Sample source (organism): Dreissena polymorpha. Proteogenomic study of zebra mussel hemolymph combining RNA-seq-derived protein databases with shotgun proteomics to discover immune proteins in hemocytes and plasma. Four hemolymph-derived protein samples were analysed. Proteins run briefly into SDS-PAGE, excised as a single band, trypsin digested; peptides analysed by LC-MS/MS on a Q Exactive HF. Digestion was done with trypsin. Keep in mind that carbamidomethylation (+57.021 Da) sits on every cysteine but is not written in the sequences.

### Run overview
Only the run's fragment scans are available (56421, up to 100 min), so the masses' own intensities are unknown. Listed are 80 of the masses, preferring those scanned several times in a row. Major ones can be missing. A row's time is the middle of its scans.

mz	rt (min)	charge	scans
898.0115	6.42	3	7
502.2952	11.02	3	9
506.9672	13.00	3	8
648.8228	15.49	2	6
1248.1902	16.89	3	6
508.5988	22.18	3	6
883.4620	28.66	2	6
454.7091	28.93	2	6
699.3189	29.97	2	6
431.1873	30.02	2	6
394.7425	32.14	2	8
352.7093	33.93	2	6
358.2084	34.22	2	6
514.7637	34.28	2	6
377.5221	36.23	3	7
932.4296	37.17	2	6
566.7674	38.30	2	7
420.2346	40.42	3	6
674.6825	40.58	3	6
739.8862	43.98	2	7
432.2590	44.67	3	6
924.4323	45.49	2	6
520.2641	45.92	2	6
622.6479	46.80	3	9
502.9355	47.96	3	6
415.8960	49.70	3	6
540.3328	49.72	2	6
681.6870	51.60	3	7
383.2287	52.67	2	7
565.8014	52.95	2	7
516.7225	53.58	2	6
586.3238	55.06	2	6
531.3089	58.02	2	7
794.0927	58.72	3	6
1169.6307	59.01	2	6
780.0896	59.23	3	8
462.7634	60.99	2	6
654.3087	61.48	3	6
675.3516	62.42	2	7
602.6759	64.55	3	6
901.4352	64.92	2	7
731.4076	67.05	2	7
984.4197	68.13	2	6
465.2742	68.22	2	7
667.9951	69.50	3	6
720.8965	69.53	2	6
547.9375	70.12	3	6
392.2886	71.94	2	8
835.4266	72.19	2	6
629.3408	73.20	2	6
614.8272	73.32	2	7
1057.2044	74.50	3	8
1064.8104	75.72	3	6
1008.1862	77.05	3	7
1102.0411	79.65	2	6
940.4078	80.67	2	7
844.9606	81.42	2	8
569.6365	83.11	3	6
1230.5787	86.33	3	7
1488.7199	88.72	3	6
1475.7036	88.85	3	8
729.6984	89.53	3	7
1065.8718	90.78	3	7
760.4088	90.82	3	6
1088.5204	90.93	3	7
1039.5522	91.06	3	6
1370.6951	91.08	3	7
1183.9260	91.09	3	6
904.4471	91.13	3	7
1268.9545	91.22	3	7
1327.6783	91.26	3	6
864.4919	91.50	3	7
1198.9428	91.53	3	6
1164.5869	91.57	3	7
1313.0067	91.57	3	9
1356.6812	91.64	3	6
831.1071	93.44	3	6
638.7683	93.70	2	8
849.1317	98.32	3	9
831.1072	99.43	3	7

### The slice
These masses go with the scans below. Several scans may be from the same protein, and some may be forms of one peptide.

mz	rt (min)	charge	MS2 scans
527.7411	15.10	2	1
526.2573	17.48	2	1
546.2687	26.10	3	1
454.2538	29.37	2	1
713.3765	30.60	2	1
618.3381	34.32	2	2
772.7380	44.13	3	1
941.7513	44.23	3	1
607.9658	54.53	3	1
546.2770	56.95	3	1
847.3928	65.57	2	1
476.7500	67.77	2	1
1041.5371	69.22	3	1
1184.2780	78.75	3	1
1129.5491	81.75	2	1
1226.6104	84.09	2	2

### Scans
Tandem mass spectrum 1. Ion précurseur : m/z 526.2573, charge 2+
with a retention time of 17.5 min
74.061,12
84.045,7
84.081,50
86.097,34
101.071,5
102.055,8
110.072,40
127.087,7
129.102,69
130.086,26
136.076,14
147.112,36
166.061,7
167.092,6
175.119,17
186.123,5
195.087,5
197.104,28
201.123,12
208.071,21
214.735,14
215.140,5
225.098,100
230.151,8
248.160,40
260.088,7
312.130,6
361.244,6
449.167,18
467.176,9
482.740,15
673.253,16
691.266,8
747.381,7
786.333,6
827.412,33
Labelled peaks: 147.112 (y1 +K), 248.160 (y2 +T), 361.244 (y3 +I), 827.412 (y7), 482.740 (y8++ +H), 225.098 (b2 +SH), 312.130 (b3 +S), 691.266 (b6 +DYT), 129.102 (y1-H2O), 130.086 (y1-NH3), 230.151 (y2-H2O), 673.253 (b6-H2O), 786.333 (b7-H2O), 197.104 (a2), 215.140 (TI internal), 467.176 (SDYT internal), 74.061 (immonium T), 84.081 (immonium K-NH3), 86.097 (immonium L/I), 110.072 (immonium H), 136.076 (immonium Y)
Proposed peptide: SHSDYTITK
Conf.: firm
Protein: 3'(2'),5'-bisphosphate nucleotidase 1 (DPMN_095402, A0A9D4L9D6)

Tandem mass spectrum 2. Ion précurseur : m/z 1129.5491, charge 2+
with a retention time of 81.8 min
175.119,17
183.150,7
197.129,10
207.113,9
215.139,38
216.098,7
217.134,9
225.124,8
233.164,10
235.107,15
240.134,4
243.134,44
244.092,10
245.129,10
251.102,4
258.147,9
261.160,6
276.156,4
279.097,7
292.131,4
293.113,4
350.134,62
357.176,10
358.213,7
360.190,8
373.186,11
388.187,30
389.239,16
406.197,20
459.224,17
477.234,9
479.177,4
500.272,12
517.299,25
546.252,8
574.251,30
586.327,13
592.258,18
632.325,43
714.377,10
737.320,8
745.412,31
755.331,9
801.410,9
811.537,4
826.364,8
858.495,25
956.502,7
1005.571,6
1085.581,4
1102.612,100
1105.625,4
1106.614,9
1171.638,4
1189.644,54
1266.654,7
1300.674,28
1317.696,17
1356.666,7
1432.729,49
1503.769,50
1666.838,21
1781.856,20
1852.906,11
Labelled peaks: 276.156 (y2 +EK), 389.239 (y3 +L), 517.299 (y4 +Q), 632.325 (y5 +D), 745.412 (y6 +L), 858.495 (y7 +L), 1005.571 (y8 +F), 1102.612 (y9 +P), 1189.644 (y10 +S), 1317.696 (y11 +Q), 1432.729 (y12 +D), 1503.769 (y13 +A), 1666.838 (y14 +Y), 1781.856 (y15 +D), 1852.906 (y16 +A), 243.134 (b2 +EL), 406.197 (b3 +Y), 477.234 (b4 +A), 592.258 (b5 +D), 755.331 (b6 +Y), 826.364 (b7 +A), 258.147 (y2-H2O), 500.272 (y4-NH3), 1085.581 (y9-NH3), 1171.638 (y10-H2O), 586.327 (y10-H2O++), 1300.674 (y11-NH3), 225.124 (b2-H2O), 388.187 (b3-H2O), 459.224 (b4-H2O), 574.251 (b5-H2O), 737.320 (b6-H2O), 215.139 (a2), 207.113 (YA-CO internal), 216.098 (QS internal), 217.134 (PF-CO internal), 233.164 (FL-CO internal), 235.107 (YA internal), 244.092 (DQ internal), 245.129 (PF internal), 251.102 (DY-CO internal), 261.160 (FL internal), 279.097 (DY internal), 350.134 (YAD internal), 357.176 (LDQ internal), 358.213 (PFL internal), 714.377 (PFLLDQ internal)
Proposed peptide: ELYADYADQSPFLLDQLEK
Conf.: firm
Protein: Phosphatidylinositol-glycan-specific phospholipase D (DPMN_177083, A0A9D4E841)

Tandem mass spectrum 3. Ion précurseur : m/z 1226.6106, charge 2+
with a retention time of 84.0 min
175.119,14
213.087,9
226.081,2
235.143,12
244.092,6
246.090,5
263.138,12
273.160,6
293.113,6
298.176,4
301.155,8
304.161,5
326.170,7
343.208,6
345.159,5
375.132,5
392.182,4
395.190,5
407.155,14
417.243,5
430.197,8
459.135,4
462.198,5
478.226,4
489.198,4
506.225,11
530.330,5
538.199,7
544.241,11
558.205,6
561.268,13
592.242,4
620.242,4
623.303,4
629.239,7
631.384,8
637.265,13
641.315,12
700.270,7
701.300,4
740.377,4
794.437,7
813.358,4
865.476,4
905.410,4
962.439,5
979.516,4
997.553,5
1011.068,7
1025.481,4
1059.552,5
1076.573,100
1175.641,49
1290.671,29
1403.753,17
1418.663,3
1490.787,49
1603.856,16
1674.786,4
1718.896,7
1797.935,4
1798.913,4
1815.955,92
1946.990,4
Labelled peaks: 175.119 (y1 +R), 304.161 (y2 +E), 417.243 (y3 +L), 530.330 (y4 +L), 794.437 (y6 +YT), 865.476 (y7 +A), 979.516 (y8 +N), 1076.573 (y9 +P), 1175.641 (y10 +V), 1290.671 (y11 +D), 1403.753 (y12 +L), 1490.787 (y13 +S), 1603.856 (y14 +I), 1718.896 (y15 +D), 1815.955 (y16 +P), 1946.990 (y17 +M), 263.138 (b2 +VY), 392.182 (b3 +E), 506.225 (b4 +N), 637.265 (b5 +M), 1059.552 (y9-NH3), 1797.935 (y16-H2O), 1798.913 (y16-NH3), 489.198 (b4-NH3), 620.242 (b5-NH3), 235.143 (a2), 478.226 (a4), 213.087 (PD internal), 226.081 (EN-H2O internal), 244.092 (EN internal), 246.090 (NM internal), 293.113 (YE internal), 326.170 (PDI internal), 375.132 (ENM internal), 407.155 (YEN internal), 538.199 (YENM internal), 641.315 (PDISLD internal)
Proposed peptide: VYENMPDISLDVPNAYTLLER
Conf.: firm
Protein: Programmed cell death protein 4 (DPMN_027313, A0A9D4LV15)

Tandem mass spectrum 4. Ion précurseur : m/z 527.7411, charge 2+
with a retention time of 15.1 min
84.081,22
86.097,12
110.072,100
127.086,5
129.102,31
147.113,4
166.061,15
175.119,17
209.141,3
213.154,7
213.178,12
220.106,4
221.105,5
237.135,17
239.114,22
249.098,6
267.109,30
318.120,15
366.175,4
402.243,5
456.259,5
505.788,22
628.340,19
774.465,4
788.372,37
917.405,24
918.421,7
Labelled peaks: 175.119 (y1 +R), 402.243 (y3 +NL), 628.340 (y5 +PE), 788.372 (y6 +C), 917.405 (y7 +E), 267.109 (b2 +HE), 249.098 (b2-H2O), 318.120 (b5-H2O++), 239.114 (a2), 86.097 (immonium L/I), 110.072 (immonium H)
Proposed peptide: HECPENLR
Conf.: firm
Protein: 3'(2'),5'-bisphosphate nucleotidase 1 (DPMN_095402, A0A9D4L9D6)

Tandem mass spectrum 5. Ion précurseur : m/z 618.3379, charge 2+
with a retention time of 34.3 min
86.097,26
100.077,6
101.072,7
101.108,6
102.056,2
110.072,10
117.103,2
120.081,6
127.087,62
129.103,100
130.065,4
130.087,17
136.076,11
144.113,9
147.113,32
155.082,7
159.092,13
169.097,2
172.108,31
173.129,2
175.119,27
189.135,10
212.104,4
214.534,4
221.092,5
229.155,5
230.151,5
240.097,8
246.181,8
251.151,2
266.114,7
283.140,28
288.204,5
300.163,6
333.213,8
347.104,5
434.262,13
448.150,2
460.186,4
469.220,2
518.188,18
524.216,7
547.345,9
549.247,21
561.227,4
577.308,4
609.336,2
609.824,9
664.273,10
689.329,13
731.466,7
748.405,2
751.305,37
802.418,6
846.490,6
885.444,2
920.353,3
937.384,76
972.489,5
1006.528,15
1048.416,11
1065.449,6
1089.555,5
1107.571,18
Labelled peaks: 147.113 (y1 +K), 246.181 (y2 +V), 333.213 (y3 +S), 434.262 (y4 +T), 547.345 (y5 +L), 731.466 (y7 +AL), 846.490 (y8 +D), 1006.528 (y9 +C), 1107.571 (y10 +T), 230.151 (b2 +KT), 689.329 (b6), 802.418 (b7 +L), 1089.555 (b10 +TSV), 129.103 (y1-H2O), 130.087 (y1-NH3), 229.155 (y2-NH3), 885.444 (b8-H2O), 972.489 (b9-H2O), 101.108 (a1), 609.336 (precursor-H2O++), 609.824 (precursor-NH3++), 347.104 (CDA internal), 448.150 (TCDA internal), 460.186 (CDAL internal), 86.097 (immonium L/I)
Proposed peptide: KTCDALLTSVK
Conf.: firm
Protein: proton-translocating NAD(P)(+) transhydrogenase (DPMN_022561, A0A9D4SBT4)

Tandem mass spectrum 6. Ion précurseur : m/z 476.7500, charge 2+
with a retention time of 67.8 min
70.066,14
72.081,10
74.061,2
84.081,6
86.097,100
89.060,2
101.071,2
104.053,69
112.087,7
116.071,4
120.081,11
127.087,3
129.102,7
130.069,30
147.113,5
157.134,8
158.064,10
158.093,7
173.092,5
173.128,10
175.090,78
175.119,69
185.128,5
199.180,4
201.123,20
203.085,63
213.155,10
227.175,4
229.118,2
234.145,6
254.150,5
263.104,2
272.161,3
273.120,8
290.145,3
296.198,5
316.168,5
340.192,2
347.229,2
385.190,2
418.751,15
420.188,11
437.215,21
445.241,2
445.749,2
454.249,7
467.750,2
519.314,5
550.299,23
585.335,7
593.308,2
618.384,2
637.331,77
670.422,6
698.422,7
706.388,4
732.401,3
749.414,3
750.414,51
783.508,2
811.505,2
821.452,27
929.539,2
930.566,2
Labelled peaks: 175.119 (y1 +R), 290.145 (y2 +D), 437.215 (y3 +F), 550.299 (y4 +I), 637.331 (y5 +S), 750.414 (y6 +L), 821.452 (y7 +A), 203.085 (b2 +MA), 316.168 (b3 +L), 158.093 (y1-NH3), 273.120 (y2-NH3), 420.188 (y3-NH3), 732.401 (y6-H2O), 385.190 (b4-H2O), 175.090 (a2), 467.750 (precursor-H2O++), 157.134 (AL-CO internal), 173.128 (LS-CO internal), 185.128 (AL internal), 201.123 (LS internal), 254.150 (ALS-H2O internal), 263.104 (FD internal), 272.161 (ALS internal), 86.097 (immonium L/I), 104.053 (immonium M), 112.087 (immonium R-NH3), 120.081 (immonium F)
Proposed peptide: MALSIFDR
Conf.: firm
Protein: lysoplasmalogenase (DPMN_094570, A0A9D4R226)

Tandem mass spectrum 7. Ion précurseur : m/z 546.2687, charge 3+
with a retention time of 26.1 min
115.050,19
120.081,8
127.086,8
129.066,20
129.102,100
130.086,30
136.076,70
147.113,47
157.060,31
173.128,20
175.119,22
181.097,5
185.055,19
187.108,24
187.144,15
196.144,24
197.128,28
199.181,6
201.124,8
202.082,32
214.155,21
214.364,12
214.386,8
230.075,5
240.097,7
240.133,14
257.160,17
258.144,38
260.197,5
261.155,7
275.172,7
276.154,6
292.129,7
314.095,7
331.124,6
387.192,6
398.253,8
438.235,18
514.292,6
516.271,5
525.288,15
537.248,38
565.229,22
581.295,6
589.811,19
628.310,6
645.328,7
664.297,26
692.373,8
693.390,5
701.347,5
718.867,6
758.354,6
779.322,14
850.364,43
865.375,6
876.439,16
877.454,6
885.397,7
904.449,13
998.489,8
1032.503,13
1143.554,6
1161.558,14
Labelled peaks: 147.113 (y1 +K), 275.172 (y2 +Q), 438.235 (y3 +Y), 525.288 (y8++), 589.811 (y9++ +E), 202.082 (b2 +SN), 331.124 (b3 +E), 129.102 (y1-H2O), 130.086 (y1-NH3), 257.160 (y2-H2O), 258.144 (y2-NH3), 581.295 (y9-NH3++), 645.328 (y10-NH3++), 185.055 (b2-NH3), 314.095 (b3-NH3), 136.076 (immonium Y)
Proposed peptide: SNEQENRVEIYQK
Conf.: firm
Protein: CYRIA/CYRIB Rac1 binding domain-containing protein (DPMN_115329, A0A9D4KLQ9)

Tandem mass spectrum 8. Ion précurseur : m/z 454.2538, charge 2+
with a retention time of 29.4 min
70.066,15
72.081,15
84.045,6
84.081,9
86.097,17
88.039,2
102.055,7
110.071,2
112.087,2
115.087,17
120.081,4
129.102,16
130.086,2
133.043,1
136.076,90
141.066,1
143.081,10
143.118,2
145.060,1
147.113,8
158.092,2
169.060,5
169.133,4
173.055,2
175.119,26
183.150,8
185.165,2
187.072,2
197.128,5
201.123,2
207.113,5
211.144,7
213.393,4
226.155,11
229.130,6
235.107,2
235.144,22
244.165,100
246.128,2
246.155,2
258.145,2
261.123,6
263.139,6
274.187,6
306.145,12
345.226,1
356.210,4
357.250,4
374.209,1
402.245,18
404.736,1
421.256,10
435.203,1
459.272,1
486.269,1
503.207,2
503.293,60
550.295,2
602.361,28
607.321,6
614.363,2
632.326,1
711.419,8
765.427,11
Labelled peaks: 175.119 (y1 +R), 246.155 (y2 +A), 345.226 (y3 +V), 402.245 (y4 +G), 503.293 (y5 +T), 602.361 (y6 +V), 765.427 (y7 +Y), 143.081 (b2 +AA), 306.145 (b3 +Y), 158.092 (y1-NH3), 229.130 (y2-NH3), 486.269 (y5-NH3), 374.209 (y7-H2O++), 115.087 (a2), 201.123 (VT internal), 207.113 (AY-CO internal), 235.107 (AY internal), 235.144 (YV-CO internal), 258.145 (VTG internal), 263.139 (YV internal), 72.081 (immonium V), 112.087 (immonium R-NH3), 136.076 (immonium Y)
Proposed peptide: AAYVTGVAR
Conf.: firm
Protein: CYRIA/CYRIB Rac1 binding domain-containing protein (DPMN_115329, A0A9D4KLQ9)

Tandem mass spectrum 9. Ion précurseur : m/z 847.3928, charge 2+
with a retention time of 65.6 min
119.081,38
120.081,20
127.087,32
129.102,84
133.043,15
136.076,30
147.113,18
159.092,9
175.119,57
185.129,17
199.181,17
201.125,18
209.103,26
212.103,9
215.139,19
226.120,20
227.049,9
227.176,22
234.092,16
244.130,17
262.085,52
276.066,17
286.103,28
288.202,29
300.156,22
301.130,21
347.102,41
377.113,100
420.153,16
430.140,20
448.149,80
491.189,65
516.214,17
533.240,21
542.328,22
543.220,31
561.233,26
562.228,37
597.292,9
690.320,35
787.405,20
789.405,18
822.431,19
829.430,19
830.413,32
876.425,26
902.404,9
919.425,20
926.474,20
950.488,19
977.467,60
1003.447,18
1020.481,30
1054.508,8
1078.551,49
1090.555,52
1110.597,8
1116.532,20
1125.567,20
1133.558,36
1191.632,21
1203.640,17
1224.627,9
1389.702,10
Labelled peaks: 491.189 (y4), 562.228 (y5 +A), 919.425 (y8 +SVK[+43.0058]), 1020.481 (y9 +T), 1133.558 (y10 +L), 262.085 (b2 +TC), 377.113 (b3 +D), 448.149 (b4 +A), 561.233 (b5 +L), 902.404 (y8-NH3), 1003.447 (y9-NH3), 1116.532 (y10-NH3), 430.140 (b4-H2O), 543.220 (b5-H2O), 234.092 (a2), 420.153 (a4), 533.240 (a5), 300.156 (DAL internal), 347.102 (CDA internal), 133.043 (immonium C(cam)), 136.076 (immonium Y)
Proposed peptide: TCDALLTSVK[+43.0058]AHYGD
Conf.: good
Protein: proton-translocating NAD(P)(+) transhydrogenase (DPMN_022561, A0A9D4SBT4)

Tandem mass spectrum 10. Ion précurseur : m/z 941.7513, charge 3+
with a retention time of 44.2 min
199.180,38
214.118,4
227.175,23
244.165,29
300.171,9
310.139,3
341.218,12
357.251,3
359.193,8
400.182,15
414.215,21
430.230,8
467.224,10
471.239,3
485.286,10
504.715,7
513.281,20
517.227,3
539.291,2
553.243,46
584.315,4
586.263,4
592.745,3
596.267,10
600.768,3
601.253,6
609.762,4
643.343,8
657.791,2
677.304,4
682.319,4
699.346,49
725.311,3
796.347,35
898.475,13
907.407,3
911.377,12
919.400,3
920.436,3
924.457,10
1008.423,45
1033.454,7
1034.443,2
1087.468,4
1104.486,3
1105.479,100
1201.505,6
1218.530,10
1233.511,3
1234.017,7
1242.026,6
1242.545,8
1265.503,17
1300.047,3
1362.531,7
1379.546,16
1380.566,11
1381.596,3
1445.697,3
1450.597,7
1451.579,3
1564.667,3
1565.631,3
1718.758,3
Labelled peaks: 467.224 (y3 +YER), 596.267 (y4 +E), 725.311 (y5 +E), 796.347 (y6 +A), 911.377 (y7 +D), 1008.423 (y8 +P), 504.715 (y8++), 1105.479 (y9 +P), 553.243 (y9++), 1265.503 (y10 +C), 1379.546 (y11 +N), 1450.597 (y12 +A), 1242.026 (y21++), 227.175 (b2 +LL), 341.218 (b3 +N), 1718.758 (b15), 1087.468 (y9-H2O), 1362.531 (y11-NH3), 1233.511 (y21-NH3++), 199.180 (a2), 310.139 (PPD internal), 677.304 (PVDNHN internal), 1234.017 (y21-NH3++ iso1)
Proposed peptide: LLNPVDNHNNQNANCPPDAEEYER
Conf.: firm
Protein: CYRIA/CYRIB Rac1 binding domain-containing protein (DPMN_115329, A0A9D4KLQ9)

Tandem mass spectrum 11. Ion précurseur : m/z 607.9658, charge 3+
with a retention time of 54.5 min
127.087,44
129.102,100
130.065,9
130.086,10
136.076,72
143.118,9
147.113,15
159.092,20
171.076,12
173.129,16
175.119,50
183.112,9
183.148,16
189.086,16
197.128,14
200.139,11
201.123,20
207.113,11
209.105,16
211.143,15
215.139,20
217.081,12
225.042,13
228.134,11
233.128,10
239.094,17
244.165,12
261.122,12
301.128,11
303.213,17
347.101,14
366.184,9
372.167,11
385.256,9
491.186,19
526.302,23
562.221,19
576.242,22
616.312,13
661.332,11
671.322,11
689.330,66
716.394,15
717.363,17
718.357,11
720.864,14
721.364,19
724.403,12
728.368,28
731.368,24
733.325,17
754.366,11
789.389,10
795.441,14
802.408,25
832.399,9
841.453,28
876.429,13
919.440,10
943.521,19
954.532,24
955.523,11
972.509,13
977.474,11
Against scan 9, the neutral mass is about 128.10 Da heavier. Shared peaks include that scan's y4, y5 and y8. Moved by the same mass: that scan's b4 to 576.242 (b5 here), b5 to 689.330 (b6 here).
Labelled peaks: 491.186 (y4), 562.221 (y5 +A), 733.325 (y6 +K[+43.0058]), 832.399 (y7 +V), 919.440 (y8 +S), 576.242 (b5), 689.330 (b6 +L), 802.408 (b7 +L), 372.167 (b3-H2O), 671.322 (b6-H2O), 661.332 (a6), 347.101 (CDA internal), 136.076 (immonium Y)
Proposed peptide: KTCDALLTSVK[+43.0058]AHYGD
Conf.: good
Protein: proton-translocating NAD(P)(+) transhydrogenase (DPMN_022561, A0A9D4SBT4)

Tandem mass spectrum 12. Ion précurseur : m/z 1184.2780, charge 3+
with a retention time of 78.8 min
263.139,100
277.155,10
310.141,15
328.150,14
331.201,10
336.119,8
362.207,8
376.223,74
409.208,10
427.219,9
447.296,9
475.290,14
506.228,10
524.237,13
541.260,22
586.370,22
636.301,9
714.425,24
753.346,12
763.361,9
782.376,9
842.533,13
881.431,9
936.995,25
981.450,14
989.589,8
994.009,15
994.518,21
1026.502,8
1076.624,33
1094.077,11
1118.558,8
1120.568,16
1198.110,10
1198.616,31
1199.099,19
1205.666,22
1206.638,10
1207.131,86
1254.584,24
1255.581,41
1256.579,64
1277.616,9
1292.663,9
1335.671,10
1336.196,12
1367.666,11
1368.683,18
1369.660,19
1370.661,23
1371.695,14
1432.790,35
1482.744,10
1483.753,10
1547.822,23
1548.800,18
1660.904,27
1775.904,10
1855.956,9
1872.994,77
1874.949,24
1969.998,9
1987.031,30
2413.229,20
Labelled peaks: 586.370 (y5), 714.425 (y6 +Q), 842.533 (y7 +K), 989.589 (y8 +F), 1076.624 (y9 +S), 1205.666 (y10 +E), 1432.790 (y12 +NL), 1547.822 (y13 +D), 1660.904 (y14 +L), 1872.994 (y16 +PD), 936.995 (y16++), 1987.031 (y17 +N), 994.009 (y17++), 1094.077 (y19++ +TV), 2413.229 (y21 +PE), 1207.131 (y21++), 263.139 (b2 +VY), 376.223 (b3 +I), 475.290 (b4 +V), 881.431 (b8), 1775.904 (b17), 1855.956 (y16-NH3), 1969.998 (y17-NH3), 1198.110 (y21-H2O++), 1198.616 (y21-NH3++), 1120.568 (b11-H2O), 447.296 (a4), 277.155 (YI internal), 310.141 (PET-H2O internal), 328.150 (PET internal), 336.119 (YGD internal), 427.219 (PETV internal), 541.260 (PETVN internal), 994.518 (y17++ iso1)
Proposed peptide: VYIVYGDASGIPETVNPDLDNLESFKQGQILR
Conf.: firm
Protein: Phosphatidylinositol-glycan-specific phospholipase D (DPMN_177083, A0A9D4E841)

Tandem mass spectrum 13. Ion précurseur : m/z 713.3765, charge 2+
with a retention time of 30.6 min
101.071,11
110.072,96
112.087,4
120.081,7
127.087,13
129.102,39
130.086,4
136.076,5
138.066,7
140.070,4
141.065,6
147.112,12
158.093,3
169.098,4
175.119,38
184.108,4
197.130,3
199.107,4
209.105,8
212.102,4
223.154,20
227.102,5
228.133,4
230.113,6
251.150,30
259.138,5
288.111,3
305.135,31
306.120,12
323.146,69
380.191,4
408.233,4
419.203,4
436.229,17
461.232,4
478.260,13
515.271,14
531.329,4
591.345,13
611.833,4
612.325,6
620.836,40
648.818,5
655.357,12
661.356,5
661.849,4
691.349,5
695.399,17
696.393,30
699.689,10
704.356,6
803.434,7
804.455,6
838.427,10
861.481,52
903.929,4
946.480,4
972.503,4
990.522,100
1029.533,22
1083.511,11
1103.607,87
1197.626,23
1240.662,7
Labelled peaks: 175.119 (y1 +R), 478.260 (y4 +TTT), 591.345 (y5 +I), 804.455 (y7 +NV), 861.481 (y8 +G), 990.522 (y9 +E), 1103.607 (y10 +L), 1240.662 (y11 +H), 620.836 (y11++), 323.146 (b3 +NAH), 436.229 (b4 +L), 259.138 (y2-NH3), 461.232 (y4-NH3), 972.503 (y9-H2O), 611.833 (y11-H2O++), 612.325 (y11-NH3++), 305.135 (b3-H2O), 306.120 (b3-NH3), 419.203 (b4-NH3), 158.093 (a2), 408.233 (a4), 209.105 (AH internal), 223.154 (HL-CO internal), 251.150 (HL internal), 380.191 (HLE internal), 110.072 (immonium H), 112.087 (immonium R-NH3)
Proposed peptide: NAHLEGNVITTTR
Conf.: firm
Protein: 3'(2'),5'-bisphosphate nucleotidase 1 (DPMN_095402, A0A9D4L9D6)

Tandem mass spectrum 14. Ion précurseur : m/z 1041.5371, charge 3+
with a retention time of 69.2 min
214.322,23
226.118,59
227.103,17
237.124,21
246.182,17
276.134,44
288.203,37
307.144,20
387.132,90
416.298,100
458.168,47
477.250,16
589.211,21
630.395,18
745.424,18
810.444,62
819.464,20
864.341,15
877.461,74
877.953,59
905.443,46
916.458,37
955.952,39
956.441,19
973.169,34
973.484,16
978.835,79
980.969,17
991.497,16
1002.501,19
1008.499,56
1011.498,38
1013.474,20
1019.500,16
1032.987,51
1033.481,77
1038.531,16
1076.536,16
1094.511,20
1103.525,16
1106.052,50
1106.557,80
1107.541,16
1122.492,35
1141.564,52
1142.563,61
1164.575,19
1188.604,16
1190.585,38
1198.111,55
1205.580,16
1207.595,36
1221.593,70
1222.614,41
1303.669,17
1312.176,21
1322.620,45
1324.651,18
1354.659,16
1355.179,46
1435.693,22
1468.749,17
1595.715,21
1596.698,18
Labelled peaks: 477.250 (y8++), 1221.593 (y10 +HM), 916.458 (y15++), 980.969 (y16++ +E), 1106.052 (y18++ +HL), 1141.564 (y19++ +A), 1198.111 (y20++ +L), 1355.179 (y23++ +SNI), 819.464 (b15-H2O++), 1106.557 (y18++ iso1)
Proposed peptide: VSPQSNILAHLEPIREDHMSYISQLSR isolated at M+2
Conf.: fair
Protein: CYRIA/CYRIB Rac1 binding domain-containing protein (DPMN_115329, A0A9D4KLQ9), if the peptide is right

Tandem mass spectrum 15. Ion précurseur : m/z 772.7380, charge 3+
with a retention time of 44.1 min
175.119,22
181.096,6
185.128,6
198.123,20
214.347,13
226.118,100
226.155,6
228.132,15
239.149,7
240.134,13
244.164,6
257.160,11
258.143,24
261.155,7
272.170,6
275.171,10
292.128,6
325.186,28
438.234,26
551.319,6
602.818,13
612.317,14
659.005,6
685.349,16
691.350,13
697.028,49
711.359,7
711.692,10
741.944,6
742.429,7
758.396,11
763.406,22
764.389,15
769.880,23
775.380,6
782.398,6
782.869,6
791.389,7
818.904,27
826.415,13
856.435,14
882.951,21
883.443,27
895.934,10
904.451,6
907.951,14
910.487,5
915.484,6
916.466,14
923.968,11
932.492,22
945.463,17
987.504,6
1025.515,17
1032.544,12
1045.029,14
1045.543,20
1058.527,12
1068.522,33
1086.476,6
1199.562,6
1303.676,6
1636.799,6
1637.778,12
Labelled peaks: 275.171 (y2 +QK), 438.234 (y3 +Y), 551.319 (y4 +I), 775.380 (y12++), 1636.799 (y13 +S), 818.904 (y13++), 882.951 (y14++ +K), 932.492 (y15++ +V), 1045.029 (y17++ +PQ), 697.028 (y17+++), 228.132 (b2 +[+43.0058]-AL), 325.186 (b3 +P), 691.350 (b12++), 883.443 (b15++ +RVE), 257.160 (y2-H2O), 258.143 (y2-NH3), 1032.544 (y8-NH3), 923.968 (y15-NH3++), 987.504 (y16-H2O++)
Proposed peptide: [+43.0058]-ALPQVKSNEQENRVEIYQK
Conf.: fair
Protein: CYRIA/CYRIB Rac1 binding domain-containing protein (DPMN_115329, A0A9D4KLQ9), if the peptide is right

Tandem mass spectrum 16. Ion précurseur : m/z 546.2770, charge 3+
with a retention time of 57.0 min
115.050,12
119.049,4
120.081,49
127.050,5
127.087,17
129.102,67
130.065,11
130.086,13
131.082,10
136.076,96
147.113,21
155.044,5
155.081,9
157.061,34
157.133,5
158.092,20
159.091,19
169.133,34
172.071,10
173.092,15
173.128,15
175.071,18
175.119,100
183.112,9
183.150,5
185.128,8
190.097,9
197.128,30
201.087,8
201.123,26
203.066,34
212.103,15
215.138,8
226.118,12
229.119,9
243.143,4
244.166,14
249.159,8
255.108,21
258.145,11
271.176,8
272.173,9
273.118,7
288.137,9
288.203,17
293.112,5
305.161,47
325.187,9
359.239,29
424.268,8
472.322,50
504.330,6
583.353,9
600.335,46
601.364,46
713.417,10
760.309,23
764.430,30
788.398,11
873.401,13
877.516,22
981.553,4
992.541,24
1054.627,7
Labelled peaks: 175.119 (y1 +R), 288.203 (y2 +L), 359.239 (y3 +A), 472.322 (y4 +L), 601.364 (y5 +E), 764.430 (y6 +Y), 877.516 (y7 +L), 992.541 (y8 +D), 203.066 (b2 +SD), 760.309 (b7), 873.401 (b8 +L), 158.092 (y1-NH3), 271.176 (y2-NH3), 583.353 (y5-H2O), 175.071 (a2), 157.133 (LA-CO internal), 173.092 (AE-CO internal), 185.128 (LA internal), 201.087 (AE internal), 201.123 (DL-CO internal), 229.119 (DL internal), 243.143 (NK internal), 293.112 (YE internal), 136.076 (immonium Y)
Proposed peptide: SDAENKDLYELALR
Conf.: firm
Protein: CYRIA/CYRIB Rac1 binding domain-containing protein (DPMN_115329, A0A9D4KLQ9)

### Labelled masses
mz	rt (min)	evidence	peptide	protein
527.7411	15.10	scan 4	HECPENLR	3'(2'),5'-bisphosphate nucleotidase 1 (A0A9D4L9D6)
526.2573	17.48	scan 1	SHSDYTITK	3'(2'),5'-bisphosphate nucleotidase 1 (A0A9D4L9D6)
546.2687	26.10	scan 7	SNEQENRVEIYQK	CYRIA/CYRIB Rac1 binding domain-containing protein (A0A9D4KLQ9)
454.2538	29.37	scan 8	AAYVTGVAR	CYRIA/CYRIB Rac1 binding domain-containing protein (A0A9D4KLQ9)
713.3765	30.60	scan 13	NAHLEGNVITTTR	3'(2'),5'-bisphosphate nucleotidase 1 (A0A9D4L9D6)
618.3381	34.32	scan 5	KTCDALLTSVK	proton-translocating NAD(P)(+) transhydrogenase (A0A9D4SBT4)
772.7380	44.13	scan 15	[+43.0058]-ALPQVKSNEQENRVEIYQK (uncertain)	CYRIA/CYRIB Rac1 binding domain-containing protein (A0A9D4KLQ9), if the peptide is right
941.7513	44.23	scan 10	LLNPVDNHNNQNANCPPDAEEYER	CYRIA/CYRIB Rac1 binding domain-containing protein (A0A9D4KLQ9)
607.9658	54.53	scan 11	KTCDALLTSVK[+43.0058]AHYGD	proton-translocating NAD(P)(+) transhydrogenase (A0A9D4SBT4)
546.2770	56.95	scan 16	SDAENKDLYELALR	CYRIA/CYRIB Rac1 binding domain-containing protein (A0A9D4KLQ9)
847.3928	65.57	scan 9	TCDALLTSVK[+43.0058]AHYGD	proton-translocating NAD(P)(+) transhydrogenase (A0A9D4SBT4)
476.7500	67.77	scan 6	MALSIFDR	lysoplasmalogenase (A0A9D4R226)
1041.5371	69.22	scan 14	VSPQSNILAHLEPIREDHMSYISQLSR isolated at M+2 (uncertain)	CYRIA/CYRIB Rac1 binding domain-containing protein (A0A9D4KLQ9), if the peptide is right
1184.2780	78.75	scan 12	VYIVYGDASGIPETVNPDLDNLESFKQGQILR	Phosphatidylinositol-glycan-specific phospholipase D (A0A9D4E841)
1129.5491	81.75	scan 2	ELYADYADQSPFLLDQLEK	Phosphatidylinositol-glycan-specific phospholipase D (A0A9D4E841)
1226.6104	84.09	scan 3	VYENMPDISLDVPNAYTLLER	Programmed cell death protein 4 (A0A9D4LV15)

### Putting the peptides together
- Scans 1, 4 and 13: 3 peptides of 3'(2'),5'-bisphosphate nucleotidase 1 (DPMN_095402, A0A9D4L9D6). These scans cover residues 101-108 and 186-207 of its 372 residues.
- Scans 2 and 12: 2 peptides of Phosphatidylinositol-glycan-specific phospholipase D (DPMN_177083, A0A9D4E841). These scans cover residues 246-264 and 444-475 of its 550 residues.
- Scans 5, 9 and 11: 3 peptides of proton-translocating NAD(P)(+) transhydrogenase (DPMN_022561, A0A9D4SBT4). These scans cover residues 166-181 of its 181 residues.
- Scans 7, 8, 10 and 16: 4 peptides of CYRIA/CYRIB Rac1 binding domain-containing protein (DPMN_115329, A0A9D4KLQ9). These scans cover residues 310-318, 358-370, 639-652 and 672-695 of its 920 residues. Scans 14 and 15 may belong here too.